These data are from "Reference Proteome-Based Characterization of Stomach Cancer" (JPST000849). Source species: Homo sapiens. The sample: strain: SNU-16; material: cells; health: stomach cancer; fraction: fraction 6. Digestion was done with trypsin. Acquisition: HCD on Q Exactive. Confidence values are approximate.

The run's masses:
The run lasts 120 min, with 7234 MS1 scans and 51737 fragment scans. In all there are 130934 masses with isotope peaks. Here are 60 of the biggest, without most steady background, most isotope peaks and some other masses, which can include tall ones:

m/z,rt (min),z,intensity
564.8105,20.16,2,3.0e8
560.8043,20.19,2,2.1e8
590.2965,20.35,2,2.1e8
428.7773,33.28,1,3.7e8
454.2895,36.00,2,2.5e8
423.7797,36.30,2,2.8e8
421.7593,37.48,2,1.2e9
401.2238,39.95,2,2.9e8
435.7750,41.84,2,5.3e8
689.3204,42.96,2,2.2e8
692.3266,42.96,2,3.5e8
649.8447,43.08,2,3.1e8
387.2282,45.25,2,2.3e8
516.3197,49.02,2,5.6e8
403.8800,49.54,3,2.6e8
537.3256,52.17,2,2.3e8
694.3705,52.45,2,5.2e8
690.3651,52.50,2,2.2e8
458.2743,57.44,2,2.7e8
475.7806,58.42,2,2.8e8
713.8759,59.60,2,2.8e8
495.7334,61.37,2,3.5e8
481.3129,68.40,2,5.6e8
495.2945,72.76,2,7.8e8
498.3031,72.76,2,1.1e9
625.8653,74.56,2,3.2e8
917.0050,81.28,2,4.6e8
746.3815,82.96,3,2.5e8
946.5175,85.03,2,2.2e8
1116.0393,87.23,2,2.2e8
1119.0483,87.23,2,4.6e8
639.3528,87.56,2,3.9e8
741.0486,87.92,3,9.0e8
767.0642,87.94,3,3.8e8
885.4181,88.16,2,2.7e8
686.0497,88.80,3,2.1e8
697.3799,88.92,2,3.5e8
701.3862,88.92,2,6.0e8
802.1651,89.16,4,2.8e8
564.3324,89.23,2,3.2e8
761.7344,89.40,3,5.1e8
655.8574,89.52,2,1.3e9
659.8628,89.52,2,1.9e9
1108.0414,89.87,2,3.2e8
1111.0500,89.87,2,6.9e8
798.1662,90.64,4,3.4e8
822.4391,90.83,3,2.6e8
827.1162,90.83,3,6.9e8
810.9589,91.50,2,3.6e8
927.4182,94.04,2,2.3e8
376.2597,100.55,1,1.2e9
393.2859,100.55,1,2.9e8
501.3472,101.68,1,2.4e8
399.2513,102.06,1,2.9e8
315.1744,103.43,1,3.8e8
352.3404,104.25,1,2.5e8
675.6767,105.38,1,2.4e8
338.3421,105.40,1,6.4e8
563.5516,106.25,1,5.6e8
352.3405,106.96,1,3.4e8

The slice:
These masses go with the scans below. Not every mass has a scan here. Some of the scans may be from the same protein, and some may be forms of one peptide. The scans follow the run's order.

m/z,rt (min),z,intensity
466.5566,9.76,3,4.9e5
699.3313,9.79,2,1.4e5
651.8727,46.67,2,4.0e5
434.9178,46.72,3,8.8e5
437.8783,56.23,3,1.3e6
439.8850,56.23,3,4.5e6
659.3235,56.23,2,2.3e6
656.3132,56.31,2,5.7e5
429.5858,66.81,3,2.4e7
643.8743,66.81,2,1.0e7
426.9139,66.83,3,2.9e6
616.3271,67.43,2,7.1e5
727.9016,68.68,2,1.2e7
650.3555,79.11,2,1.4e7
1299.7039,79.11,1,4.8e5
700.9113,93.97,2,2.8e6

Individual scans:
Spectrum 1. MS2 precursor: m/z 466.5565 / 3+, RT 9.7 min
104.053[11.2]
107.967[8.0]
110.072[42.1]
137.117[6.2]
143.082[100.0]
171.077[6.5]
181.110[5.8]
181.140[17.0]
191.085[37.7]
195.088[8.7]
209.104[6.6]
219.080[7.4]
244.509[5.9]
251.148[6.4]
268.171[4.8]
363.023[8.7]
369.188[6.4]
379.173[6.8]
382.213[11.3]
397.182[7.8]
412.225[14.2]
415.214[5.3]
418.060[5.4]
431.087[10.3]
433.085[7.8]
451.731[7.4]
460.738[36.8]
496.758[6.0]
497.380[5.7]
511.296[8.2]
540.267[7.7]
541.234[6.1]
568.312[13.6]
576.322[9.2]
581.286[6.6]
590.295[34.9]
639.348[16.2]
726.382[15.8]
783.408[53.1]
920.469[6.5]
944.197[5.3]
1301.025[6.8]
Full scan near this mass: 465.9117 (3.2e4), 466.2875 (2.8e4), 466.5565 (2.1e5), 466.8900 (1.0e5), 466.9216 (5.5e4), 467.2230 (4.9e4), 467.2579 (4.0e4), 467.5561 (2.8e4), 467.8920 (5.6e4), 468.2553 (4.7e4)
Assignments:
- 104.053: immonium M
- 110.072: immonium H
- 181.110: int(AH-CO)
- 181.140: y1
- 191.085: a2
- 195.088: int(HG)
- 209.104: int(AH)
- 219.080: b2
- 251.148: y2-NH3
- 268.171: y2
- 382.213: y3
- 397.182: int(TSAH)
- 451.731: y9-H2O 2+
- 460.738: y9 2+
- 568.312: y5
- 581.286: y12-H2O 2+
- 590.295: y12 2+
- 639.348: y6
- 726.382: y7
- 783.408: y8
- 920.469: y9
Proposed sequence: SMTSAHGSASVNSR[Label:13C(6)]
Confidence in the match: high
Could also be: none
Source protein: Centrosomal protein of 170 kDa (CEP170, Q5SW79)

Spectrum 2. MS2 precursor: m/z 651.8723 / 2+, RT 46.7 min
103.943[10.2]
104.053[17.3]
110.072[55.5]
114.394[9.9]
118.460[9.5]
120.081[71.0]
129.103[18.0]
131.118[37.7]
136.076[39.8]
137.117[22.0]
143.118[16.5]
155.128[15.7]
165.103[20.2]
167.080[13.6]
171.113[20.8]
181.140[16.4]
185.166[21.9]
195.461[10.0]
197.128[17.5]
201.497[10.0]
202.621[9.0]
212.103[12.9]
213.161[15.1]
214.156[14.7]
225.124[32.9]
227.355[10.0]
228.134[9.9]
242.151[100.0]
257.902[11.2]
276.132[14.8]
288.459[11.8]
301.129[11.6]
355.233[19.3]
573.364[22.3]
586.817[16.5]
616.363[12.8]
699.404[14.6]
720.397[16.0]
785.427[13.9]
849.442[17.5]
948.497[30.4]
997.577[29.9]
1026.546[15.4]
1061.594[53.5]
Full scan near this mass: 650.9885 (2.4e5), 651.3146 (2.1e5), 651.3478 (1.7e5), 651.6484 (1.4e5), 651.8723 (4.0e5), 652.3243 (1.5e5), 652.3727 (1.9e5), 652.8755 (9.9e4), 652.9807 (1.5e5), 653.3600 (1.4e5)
Assignments:
- 104.053: immonium M
- 110.072: immonium H
- 137.117: y1-H2O
- 155.128: y1
- 185.166: int(IV-CO)
- 213.161: int(IV)
- 214.156: a2
- 225.124: b2-NH3
- 242.151: b2
- 355.233: b3
- 573.364: y5
- 586.817: y10-NH3 2+
- 720.397: y6
- 849.442: y7
- 1061.594: y9
Proposed sequence: LQIVEM[Oxidation]PLAHK[Label:13C(6)15N(2)]
Confidence in the match: high
Could also be: none
Source protein: Serpin H1 (SERPINH1, P50454)

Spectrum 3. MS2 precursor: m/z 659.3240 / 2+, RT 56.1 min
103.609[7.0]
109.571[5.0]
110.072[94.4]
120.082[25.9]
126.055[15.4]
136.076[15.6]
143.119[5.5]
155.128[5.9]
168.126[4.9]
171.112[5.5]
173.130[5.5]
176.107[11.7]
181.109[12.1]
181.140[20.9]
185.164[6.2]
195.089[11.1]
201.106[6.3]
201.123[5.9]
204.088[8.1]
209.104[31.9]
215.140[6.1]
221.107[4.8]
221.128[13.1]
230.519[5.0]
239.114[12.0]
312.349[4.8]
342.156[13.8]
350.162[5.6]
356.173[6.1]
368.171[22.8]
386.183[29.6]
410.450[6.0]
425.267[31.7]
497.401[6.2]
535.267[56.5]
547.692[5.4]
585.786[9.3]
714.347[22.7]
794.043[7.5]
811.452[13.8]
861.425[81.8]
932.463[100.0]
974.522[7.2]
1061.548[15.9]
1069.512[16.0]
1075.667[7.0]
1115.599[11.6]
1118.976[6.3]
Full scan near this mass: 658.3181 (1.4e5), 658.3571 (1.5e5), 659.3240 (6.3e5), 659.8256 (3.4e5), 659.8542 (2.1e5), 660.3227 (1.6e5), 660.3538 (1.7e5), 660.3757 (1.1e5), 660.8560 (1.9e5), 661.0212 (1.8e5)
Assignments:
- 110.072: immonium H
- 120.082: immonium F
- 181.109: int(HA-CO)
- 181.140: y1
- 209.104: int(HA)
- 221.128: a2
- 239.114: int(TH)
- 356.173: int(HAF)
- 368.171: b3-H2O
- 386.183: b3
- 425.267: y3
- 535.267: y9 2+
- 585.786: y10 2+
- 714.347: y6
- 861.425: y7
- 932.463: y8
- 1069.512: y9
Proposed sequence: FTHAFSSDLMR[Label:13C(6)]
Confidence in the match: high
Could also be: none
Source protein: Fructose-2,6-bisphosphatase TIGAR (TIGAR, Q9NQ88)

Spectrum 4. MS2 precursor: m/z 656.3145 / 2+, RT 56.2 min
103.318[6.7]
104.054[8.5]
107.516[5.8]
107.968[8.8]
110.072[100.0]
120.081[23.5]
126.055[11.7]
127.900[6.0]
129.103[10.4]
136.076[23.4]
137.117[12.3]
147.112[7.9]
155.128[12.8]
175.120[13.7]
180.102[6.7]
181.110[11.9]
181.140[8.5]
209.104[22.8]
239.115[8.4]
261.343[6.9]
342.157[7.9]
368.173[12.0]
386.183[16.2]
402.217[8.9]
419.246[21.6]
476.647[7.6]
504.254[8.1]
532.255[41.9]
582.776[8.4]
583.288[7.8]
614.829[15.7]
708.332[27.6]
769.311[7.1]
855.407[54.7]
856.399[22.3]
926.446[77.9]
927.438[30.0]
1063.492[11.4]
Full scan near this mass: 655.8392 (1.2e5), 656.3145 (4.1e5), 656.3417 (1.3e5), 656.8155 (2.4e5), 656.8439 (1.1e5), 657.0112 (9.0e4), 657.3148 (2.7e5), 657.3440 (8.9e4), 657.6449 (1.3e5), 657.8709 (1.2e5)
Compared with scan 3, the neutral mass is about 6.02 Da lighter. The peaks in common include that scan's b3. Moved by the same mass: that scan's y1 to 175.120, y3 to 419.246, y6 to 708.332, y7 to 855.407, y8 to 926.446.
Assignments:
- 104.054: immonium M
- 110.072: immonium H
- 120.081: immonium F
- 175.120: y1
- 181.110: int(HA-CO)
- 209.104: int(HA)
- 239.115: int(TH)
- 368.173: b3-H2O
- 386.183: b3
- 402.217: y3-NH3
- 419.246: y3
- 532.255: y9 2+
- 582.776: y10 2+
- 708.332: y6
- 855.407: y7
- 926.446: y8
- 1063.492: y9
Proposed sequence: FTHAFSSDLMR
Confidence in the match: high
Could also be: none
Source protein: Fructose-2,6-bisphosphatase TIGAR (TIGAR, Q9NQ88)

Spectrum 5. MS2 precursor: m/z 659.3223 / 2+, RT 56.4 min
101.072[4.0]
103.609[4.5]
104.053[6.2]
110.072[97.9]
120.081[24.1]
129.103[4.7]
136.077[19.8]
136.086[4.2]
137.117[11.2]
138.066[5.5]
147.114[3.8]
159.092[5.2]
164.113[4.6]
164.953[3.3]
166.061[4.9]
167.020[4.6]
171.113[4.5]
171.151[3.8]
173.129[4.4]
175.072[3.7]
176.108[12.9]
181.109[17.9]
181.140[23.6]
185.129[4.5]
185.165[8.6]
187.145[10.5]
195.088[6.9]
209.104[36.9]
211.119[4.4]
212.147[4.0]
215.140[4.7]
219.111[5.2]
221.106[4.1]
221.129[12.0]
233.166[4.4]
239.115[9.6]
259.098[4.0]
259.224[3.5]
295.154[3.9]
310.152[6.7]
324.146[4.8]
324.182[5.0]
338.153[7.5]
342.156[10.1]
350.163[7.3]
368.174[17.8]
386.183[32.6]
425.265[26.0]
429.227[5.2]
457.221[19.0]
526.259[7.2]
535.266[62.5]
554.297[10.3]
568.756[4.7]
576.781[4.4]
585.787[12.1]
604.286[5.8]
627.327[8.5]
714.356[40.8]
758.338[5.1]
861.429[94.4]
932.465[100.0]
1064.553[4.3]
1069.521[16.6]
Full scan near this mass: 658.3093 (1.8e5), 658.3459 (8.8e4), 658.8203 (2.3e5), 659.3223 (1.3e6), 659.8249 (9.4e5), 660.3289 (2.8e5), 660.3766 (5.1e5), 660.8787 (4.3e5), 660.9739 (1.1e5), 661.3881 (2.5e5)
Same precursor as scan 3 and at about the same time. Recurring here: scan 3's y1, y3, y6, y7, y8, y9, y9 2+ and y10 2+.
Assignments:
- 104.053: immonium M
- 110.072: immonium H
- 120.081: immonium F
- 164.113: y1-NH3
- 175.072: int(SS)
- 181.109: int(HA-CO)
- 181.140: y1
- 209.104: int(HA)
- 211.119: int(TH-CO)
- 219.111: int(AF)
- 221.106: int(TH-H2O)
- 221.129: a2
- 239.115: int(TH)
- 295.154: y2-NH3
- 310.152: int(THA)
- 368.174: b3-H2O
- 386.183: b3
- 425.265: y3
- 429.227: a4
- 457.221: b4
- 526.259: y9-H2O 2+
- 535.266: y9 2+
- 576.781: y10-H2O 2+
- 585.787: y10 2+
- 604.286: b5
- 627.327: y5
- 714.356: y6
- 861.429: y7
- 932.465: y8
- 1069.521: y9
Proposed sequence: FTHAFSSDLMR[Label:13C(6)]
Confidence in the match: high
Could also be: none
Source protein: Fructose-2,6-bisphosphatase TIGAR (TIGAR, Q9NQ88)

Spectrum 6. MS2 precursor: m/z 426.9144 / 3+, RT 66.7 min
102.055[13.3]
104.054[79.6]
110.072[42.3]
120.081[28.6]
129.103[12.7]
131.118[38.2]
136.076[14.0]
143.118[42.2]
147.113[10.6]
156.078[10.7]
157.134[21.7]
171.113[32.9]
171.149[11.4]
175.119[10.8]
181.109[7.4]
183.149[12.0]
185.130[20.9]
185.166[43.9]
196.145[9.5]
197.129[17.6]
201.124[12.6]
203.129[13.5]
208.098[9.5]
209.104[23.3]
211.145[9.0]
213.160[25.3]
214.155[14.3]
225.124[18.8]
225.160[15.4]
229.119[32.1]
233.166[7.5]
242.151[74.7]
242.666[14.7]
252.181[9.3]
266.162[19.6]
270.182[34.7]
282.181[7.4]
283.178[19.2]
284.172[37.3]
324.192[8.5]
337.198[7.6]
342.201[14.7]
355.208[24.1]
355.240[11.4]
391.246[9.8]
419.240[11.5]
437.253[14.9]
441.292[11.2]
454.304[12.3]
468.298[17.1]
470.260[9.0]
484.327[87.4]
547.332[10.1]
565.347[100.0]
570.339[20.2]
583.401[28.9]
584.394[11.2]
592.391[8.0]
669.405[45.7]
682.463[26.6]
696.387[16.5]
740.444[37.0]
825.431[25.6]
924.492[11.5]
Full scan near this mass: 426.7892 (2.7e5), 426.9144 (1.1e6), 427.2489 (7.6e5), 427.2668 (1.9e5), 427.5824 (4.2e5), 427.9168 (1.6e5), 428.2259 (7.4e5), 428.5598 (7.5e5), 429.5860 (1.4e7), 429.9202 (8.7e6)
Compared with scan 2, this peptide measures about 24.01 Da lighter. Recurring here: scan 2's b2. Moved by the same mass: scan 2's y6 to 696.387, y7 to 825.431.
Assignments:
- 102.055: immonium E
- 104.054: immonium M
- 110.072: immonium H
- 129.103: y1-H2O
- 147.113: y1
- 214.155: a2
- 225.124: b2-NH3
- 242.151: b2
- 266.162: y2-H2O
- 282.181: int(PLA)
- 283.178: y5 2+
- 284.172: y2
- 324.192: int(IVE-H2O)
- 337.198: y3-H2O
- 342.201: int(IVE)
- 355.208: y3
- 419.240: int(PLAH)
- 454.304: b4
- 468.298: y4
- 470.260: int(QIVE)
- 565.347: y5
- 696.387: y6
- 825.431: y7
- 924.492: y8
Proposed sequence: LQIVEMPLAHK
Confidence in the match: high
Could also be: none
Source protein: Serpin H1 (SERPINH1, P50454)

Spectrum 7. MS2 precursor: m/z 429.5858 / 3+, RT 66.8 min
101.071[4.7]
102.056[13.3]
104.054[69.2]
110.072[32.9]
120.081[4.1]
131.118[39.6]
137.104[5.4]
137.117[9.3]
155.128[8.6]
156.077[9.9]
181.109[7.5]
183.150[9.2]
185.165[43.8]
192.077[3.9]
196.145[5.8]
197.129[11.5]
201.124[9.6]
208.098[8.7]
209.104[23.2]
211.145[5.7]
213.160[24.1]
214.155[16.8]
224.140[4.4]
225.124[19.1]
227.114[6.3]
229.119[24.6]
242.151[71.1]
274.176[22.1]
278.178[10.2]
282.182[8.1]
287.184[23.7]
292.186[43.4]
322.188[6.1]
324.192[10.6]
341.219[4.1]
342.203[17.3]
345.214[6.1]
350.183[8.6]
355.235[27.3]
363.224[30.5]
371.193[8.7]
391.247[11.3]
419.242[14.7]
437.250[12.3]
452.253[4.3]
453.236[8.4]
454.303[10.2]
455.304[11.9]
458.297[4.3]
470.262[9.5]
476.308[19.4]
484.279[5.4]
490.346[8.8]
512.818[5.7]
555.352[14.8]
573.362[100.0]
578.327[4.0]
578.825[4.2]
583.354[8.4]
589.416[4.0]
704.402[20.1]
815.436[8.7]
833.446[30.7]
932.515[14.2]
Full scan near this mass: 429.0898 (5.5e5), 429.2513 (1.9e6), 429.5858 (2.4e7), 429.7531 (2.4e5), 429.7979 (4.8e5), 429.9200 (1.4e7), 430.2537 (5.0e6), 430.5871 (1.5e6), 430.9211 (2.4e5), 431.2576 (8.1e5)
Relative to scan 6, the neutral mass is about 8.01 Da heavier. The peaks in common include scan 6's b2 and b4. Shifted by that mass: scan 6's y1 to 155.128, y2 to 292.186, y3 to 363.224, y4 to 476.308, y5 to 573.362.
Assignments:
- 101.071: immonium Q
- 102.056: immonium E
- 104.054: immonium M
- 110.072: immonium H
- 137.117: y1-H2O
- 155.128: y1
- 181.109: int(AH-CO)
- 183.150: int(PL-CO)
- 185.165: int(IV-CO)
- 201.124: int(VE-CO)
- 209.104: int(AH)
- 211.145: int(PL)
- 213.160: int(IV)
- 214.155: a2
- 224.140: b2-H2O
- 225.124: b2-NH3
- 229.119: int(VE)
- 242.151: b2
- 274.176: y2-H2O
- 282.182: int(PLA)
- 287.184: y5 2+
- 292.186: y2
- 322.188: int(LAH)
- 324.192: int(IVE-H2O)
- 341.219: int(QIV)
- 342.203: int(IVE)
- 345.214: y3-H2O
- 355.235: b3
- 363.224: y3
- 419.242: int(PLAH)
- 454.303: b4
- 458.297: y4-H2O
- 470.262: int(QIVE)
- 476.308: y4
- 573.362: y5
- 578.327: y10-H2O 2+
- 578.825: y10-H2O 2+ 13C
- 704.402: y6
- 815.436: y7-H2O
- 833.446: y7
- 932.515: y8
Proposed sequence: LQIVEMPLAHK[Label:13C(6)15N(2)]
Confidence in the match: high
Could also be: none
Source protein: Serpin H1 (SERPINH1, P50454)

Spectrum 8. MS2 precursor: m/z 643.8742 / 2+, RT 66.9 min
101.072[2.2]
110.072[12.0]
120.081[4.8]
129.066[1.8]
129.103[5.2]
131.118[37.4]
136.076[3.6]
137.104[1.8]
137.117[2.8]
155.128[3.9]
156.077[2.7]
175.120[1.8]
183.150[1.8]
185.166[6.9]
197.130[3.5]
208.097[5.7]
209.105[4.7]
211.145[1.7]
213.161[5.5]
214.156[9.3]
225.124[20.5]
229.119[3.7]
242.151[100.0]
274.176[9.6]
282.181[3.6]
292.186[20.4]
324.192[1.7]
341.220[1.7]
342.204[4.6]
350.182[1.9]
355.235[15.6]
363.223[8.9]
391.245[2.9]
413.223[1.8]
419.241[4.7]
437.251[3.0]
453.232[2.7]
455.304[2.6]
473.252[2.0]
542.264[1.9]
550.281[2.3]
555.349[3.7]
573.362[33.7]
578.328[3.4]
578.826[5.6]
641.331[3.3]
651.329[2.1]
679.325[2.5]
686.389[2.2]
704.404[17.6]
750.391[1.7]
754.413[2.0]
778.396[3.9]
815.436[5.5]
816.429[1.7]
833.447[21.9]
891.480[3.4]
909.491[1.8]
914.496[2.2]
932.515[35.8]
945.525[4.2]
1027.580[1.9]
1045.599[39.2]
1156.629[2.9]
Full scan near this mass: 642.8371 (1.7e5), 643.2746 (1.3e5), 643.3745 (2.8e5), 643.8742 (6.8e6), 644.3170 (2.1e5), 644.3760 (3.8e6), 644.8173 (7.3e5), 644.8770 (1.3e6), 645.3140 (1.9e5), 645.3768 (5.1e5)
The same neutral mass as scan 7, in a different charge state and at about the same time. Recurring here: that scan's b3, y1, y2, y3, y5, y6, y7 and y8.
Assignments:
- 101.072: immonium Q
- 110.072: immonium H
- 137.117: y1-H2O
- 155.128: y1
- 183.150: int(PL-CO)
- 185.166: int(IV-CO)
- 209.105: int(AH)
- 211.145: int(PL)
- 213.161: int(IV)
- 214.156: a2
- 225.124: b2-NH3
- 229.119: int(VE)
- 242.151: b2
- 274.176: y2-H2O
- 282.181: int(PLA)
- 292.186: y2
- 324.192: int(IVE-H2O)
- 341.220: int(QIV)
- 342.204: int(IVE)
- 355.235: b3
- 363.223: y3
- 413.223: int(MPLA)
- 419.241: int(PLAH)
- 573.362: y5
- 578.328: y10-H2O 2+
- 704.404: y6
- 815.436: y7-H2O
- 833.447: y7
- 914.496: y8-H2O
- 932.515: y8
- 1027.580: y9-H2O
- 1045.599: y9
- 1156.629: y10-NH3
Proposed sequence: LQIVEMPLAHK[Label:13C(6)15N(2)]
Confidence in the match: high
Could also be: none
Source protein: Serpin H1 (SERPINH1, P50454)

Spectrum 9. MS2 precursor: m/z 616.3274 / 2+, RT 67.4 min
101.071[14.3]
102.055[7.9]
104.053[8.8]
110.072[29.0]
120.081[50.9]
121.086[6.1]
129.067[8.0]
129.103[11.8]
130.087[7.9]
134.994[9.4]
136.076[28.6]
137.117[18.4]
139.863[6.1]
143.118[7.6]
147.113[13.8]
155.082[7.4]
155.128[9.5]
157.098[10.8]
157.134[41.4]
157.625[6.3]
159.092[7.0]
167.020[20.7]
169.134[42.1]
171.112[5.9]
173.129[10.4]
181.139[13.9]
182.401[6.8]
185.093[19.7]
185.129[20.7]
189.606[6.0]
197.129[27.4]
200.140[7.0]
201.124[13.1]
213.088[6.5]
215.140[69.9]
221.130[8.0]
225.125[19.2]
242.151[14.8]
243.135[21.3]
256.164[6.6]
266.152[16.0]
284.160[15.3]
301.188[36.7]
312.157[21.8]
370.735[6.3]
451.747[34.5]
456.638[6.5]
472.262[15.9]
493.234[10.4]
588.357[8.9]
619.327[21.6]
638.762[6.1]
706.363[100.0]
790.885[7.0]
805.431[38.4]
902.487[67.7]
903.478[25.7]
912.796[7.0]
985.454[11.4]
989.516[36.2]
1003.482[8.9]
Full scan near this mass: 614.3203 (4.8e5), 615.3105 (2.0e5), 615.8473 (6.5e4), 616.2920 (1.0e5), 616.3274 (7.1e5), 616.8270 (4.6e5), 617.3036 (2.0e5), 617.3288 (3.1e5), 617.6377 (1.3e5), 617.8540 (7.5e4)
Assignments:
- 101.071: immonium Q
- 102.055: a1
- 120.081: immonium F
- 121.086: immonium F 13C
- 136.076: immonium Y
- 157.098: int(SP-CO)
- 169.134: int(PV-CO)
- 173.129: int(LS-CO)
- 181.139: y1
- 185.093: int(SP)
- 197.129: int(PV)
- 201.124: int(LS)
- 215.140: a2
- 225.125: b2-H2O
- 243.135: b2
- 266.152: int(SPV-H2O)
- 284.160: int(SPV)
- 312.157: b3-H2O
- 451.747: y7 2+
- 472.262: y3
- 619.327: y4
- 706.363: y5
- 805.431: y6
- 902.487: y7
- 989.516: y8
Proposed sequence: ELSPVSFQYR[Label:13C(6)]
Confidence in the match: high
Could also be: none
Source protein: RWD domain-containing protein 4 (RWDD4, Q6NW29)

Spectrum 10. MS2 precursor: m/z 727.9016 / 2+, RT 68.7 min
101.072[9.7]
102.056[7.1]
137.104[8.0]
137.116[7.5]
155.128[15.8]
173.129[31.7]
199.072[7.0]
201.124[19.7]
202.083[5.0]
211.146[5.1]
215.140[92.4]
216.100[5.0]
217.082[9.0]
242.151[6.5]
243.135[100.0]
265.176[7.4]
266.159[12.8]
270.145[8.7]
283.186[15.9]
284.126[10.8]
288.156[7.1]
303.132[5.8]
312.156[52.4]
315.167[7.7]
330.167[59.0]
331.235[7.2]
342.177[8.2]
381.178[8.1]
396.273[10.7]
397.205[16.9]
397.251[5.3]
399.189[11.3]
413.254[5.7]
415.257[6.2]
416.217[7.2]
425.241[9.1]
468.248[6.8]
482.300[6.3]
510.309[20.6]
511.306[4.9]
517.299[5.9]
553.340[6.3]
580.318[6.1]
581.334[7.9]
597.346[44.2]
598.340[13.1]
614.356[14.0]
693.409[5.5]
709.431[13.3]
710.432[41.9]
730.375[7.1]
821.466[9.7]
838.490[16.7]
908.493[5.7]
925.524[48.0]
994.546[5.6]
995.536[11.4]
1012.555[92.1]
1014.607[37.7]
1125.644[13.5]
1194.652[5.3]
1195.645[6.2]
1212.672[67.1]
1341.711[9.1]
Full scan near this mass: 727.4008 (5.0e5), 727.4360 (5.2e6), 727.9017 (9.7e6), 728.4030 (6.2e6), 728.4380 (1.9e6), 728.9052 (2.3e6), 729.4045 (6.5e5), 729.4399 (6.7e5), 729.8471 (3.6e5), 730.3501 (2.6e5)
Assignments:
- 101.072: immonium Q
- 102.056: immonium E
- 137.116: y1-H2O
- 155.128: y1
- 173.129: int(SL-CO)
- 199.072: int(ES-H2O)
- 201.124: int(SL)
- 202.083: int(SN)
- 215.140: a2
- 216.100: int(SQ)
- 217.082: int(ES)
- 242.151: int(QL)
- 243.135: b2
- 265.176: y2-H2O
- 266.159: y2-NH3
- 270.145: int(SLS-H2O)
- 283.186: y2
- 288.156: int(SLS)
- 303.132: int(SSQ)
- 312.156: b3-H2O
- 315.167: int(LSN)
- 330.167: b3
- 396.273: y3
- 416.217: int(LSSQ)
- 425.241: b4-H2O
- 510.309: y4
- 580.318: y5-NH3
- 597.346: y5
- 693.409: y6-NH3
- 710.432: y6
- 821.466: y7-NH3
- 838.490: y7
- 908.493: y8-NH3
- 925.524: y8
- 994.546: y9-H2O
- 995.536: y9-NH3
- 1012.555: y9
- 1125.644: y10
- 1194.652: y11-H2O
- 1195.645: y11-NH3
- 1212.672: y11
- 1341.711: y12
Proposed sequence: IESLSSQLSNLQK[Label:13C(6)15N(2)]
Confidence in the match: high
Could also be: none
Source protein: Lamin-B1 (LMNB1, P20700)

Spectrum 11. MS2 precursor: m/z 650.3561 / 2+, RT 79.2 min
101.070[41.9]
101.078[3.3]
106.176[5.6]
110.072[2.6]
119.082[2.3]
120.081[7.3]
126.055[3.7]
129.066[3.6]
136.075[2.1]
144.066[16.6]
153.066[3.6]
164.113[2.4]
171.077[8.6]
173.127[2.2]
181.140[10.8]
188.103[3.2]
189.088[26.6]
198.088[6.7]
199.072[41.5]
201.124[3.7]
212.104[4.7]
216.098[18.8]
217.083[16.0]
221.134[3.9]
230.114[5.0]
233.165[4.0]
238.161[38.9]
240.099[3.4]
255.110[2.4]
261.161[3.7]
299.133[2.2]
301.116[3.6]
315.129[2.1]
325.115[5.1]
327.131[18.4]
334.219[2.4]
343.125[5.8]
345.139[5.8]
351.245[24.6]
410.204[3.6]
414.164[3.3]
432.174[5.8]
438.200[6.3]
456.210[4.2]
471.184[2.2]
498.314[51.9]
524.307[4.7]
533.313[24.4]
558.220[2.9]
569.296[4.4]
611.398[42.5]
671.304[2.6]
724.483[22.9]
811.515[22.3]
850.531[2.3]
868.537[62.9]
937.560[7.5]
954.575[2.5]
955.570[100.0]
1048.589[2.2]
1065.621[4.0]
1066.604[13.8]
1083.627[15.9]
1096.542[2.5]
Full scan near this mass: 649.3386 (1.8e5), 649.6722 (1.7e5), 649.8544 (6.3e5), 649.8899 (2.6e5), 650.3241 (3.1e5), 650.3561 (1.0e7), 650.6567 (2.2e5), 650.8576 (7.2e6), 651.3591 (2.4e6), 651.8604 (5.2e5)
Assignments:
- 101.070: immonium Q
- 120.081: immonium F
- 164.113: y1-NH3
- 173.127: int(SL-CO)
- 181.140: y1
- 188.103: int(QS-CO)
- 189.088: a2
- 198.088: int(QS-H2O)
- 199.072: b2-H2O
- 201.124: int(SL)
- 212.104: int(TQ-H2O)
- 216.098: int(QS)
- 217.083: b2
- 221.134: y2-NH3
- 230.114: int(TQ)
- 233.165: int(LF-CO)
- 238.161: y2
- 261.161: int(LF)
- 327.131: b3-H2O
- 334.219: y3-NH3
- 345.139: b3
- 351.245: y3
- 414.164: b4-H2O
- 432.174: b4
- 471.184: b5-H2O
- 498.314: y4
- 533.313: y10-H2O 2+
- 558.220: b6-H2O
- 611.398: y5
- 671.304: b7-H2O
- 724.483: y6
- 811.515: y7
- 850.531: y8-H2O
- 868.537: y8
- 937.560: y9-H2O
- 955.570: y9
- 1065.621: y10-H2O
- 1066.604: y10-NH3
- 1083.627: y10
Proposed sequence: DTQSGSLLFIGR[Label:13C(6)]
Confidence in the match: high
Could also be: none
Source protein: Serpin H1 (SERPINH1, P50454)

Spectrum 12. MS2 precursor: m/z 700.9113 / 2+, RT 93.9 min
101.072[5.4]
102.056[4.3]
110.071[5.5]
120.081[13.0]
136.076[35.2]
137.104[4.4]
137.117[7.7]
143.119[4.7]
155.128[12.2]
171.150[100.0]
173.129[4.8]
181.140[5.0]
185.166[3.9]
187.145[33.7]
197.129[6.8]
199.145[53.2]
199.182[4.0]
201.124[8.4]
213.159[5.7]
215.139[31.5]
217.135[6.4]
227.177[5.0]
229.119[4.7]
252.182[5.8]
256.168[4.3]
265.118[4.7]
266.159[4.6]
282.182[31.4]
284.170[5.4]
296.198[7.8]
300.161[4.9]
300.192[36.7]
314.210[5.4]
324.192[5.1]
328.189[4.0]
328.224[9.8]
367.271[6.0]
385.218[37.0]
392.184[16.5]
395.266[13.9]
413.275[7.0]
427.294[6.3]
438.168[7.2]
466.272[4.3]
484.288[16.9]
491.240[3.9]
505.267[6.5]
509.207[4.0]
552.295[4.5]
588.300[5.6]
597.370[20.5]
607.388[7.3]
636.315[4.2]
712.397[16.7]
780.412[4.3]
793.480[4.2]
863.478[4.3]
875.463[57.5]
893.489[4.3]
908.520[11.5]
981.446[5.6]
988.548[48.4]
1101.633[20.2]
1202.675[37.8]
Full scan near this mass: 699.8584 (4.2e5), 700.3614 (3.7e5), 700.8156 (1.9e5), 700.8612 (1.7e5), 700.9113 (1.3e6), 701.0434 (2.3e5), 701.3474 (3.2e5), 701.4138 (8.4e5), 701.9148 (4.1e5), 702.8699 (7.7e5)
Assignments:
- 102.056: immonium E
- 136.076: immonium Y
- 137.117: y1-H2O
- 155.128: y1
- 171.150: a2
- 173.129: int(VT-CO)
- 185.166: int(LV-CO)
- 187.145: int(TL-CO)
- 197.129: int(TL-H2O)
- 199.145: b2
- 199.182: int(LL-CO)
- 201.124: int(VT)
- 213.159: int(LV)
- 215.139: int(TL)
- 227.177: int(LL)
- 229.119: int(DL)
- 266.159: y2-H2O
- 282.182: b3-H2O
- 284.170: y2
- 296.198: int(VTL-H2O)
- 300.192: b3
- 314.210: int(VTL)
- 328.189: int(DLV)
- 328.224: int(TLL)
- 385.218: y3
- 392.184: int(LYD)
- 395.266: b4-H2O
- 413.275: b4
- 427.294: int(VTLL)
- 466.272: y4-H2O
- 484.288: y4
- 505.267: int(LLYD)
- 597.370: y5
- 712.397: y6
- 875.463: y7
- 988.548: y8
- 1101.633: y9
- 1202.675: y10
Proposed sequence: VVTLLYDLVTEK[Label:13C(6)15N(2)]
Confidence in the match: high
Could also be: none
Source protein: Nucleotide exchange factor SIL1 (SIL1, Q9H173)

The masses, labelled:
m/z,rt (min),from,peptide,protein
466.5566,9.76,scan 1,SMTSAHGSASVNSR[Label:13C(6)],CEP170
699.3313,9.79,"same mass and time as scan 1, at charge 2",SMTSAHGSASVNSR[Label:13C(6)],CEP170
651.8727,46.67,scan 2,LQIVEM[Oxidation]PLAHK[Label:13C(6)15N(2)],SERPINH1
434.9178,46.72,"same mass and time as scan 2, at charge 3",LQIVEM[Oxidation]PLAHK[Label:13C(6)15N(2)],SERPINH1
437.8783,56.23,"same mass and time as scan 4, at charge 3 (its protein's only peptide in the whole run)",FTHAFSSDLMR,TIGAR (rests on one peptide)
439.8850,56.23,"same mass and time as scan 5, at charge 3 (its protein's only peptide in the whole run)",FTHAFSSDLMR[Label:13C(6)],TIGAR (rests on one peptide)
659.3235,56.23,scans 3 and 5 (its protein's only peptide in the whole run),FTHAFSSDLMR[Label:13C(6)],TIGAR (rests on one peptide)
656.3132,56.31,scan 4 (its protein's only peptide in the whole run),FTHAFSSDLMR,TIGAR (rests on one peptide)
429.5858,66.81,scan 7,LQIVEMPLAHK[Label:13C(6)15N(2)],SERPINH1
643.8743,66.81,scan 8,LQIVEMPLAHK[Label:13C(6)15N(2)],SERPINH1
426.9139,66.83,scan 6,LQIVEMPLAHK,SERPINH1
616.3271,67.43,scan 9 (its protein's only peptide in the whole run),ELSPVSFQYR[Label:13C(6)],RWDD4 (rests on one peptide)
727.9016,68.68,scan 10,IESLSSQLSNLQK[Label:13C(6)15N(2)],LMNB1
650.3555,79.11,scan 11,DTQSGSLLFIGR[Label:13C(6)],SERPINH1
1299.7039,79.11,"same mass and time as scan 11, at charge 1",DTQSGSLLFIGR[Label:13C(6)],SERPINH1
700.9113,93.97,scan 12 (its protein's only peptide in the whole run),VVTLLYDLVTEK[Label:13C(6)15N(2)],SIL1 (rests on one peptide)

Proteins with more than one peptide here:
- Scans 2, 6, 7, 8 and 11: 2 peptides of Serpin H1 (SERPINH1, P50454). These scans cover residues 253-263 and 394-405 of its 418 residues.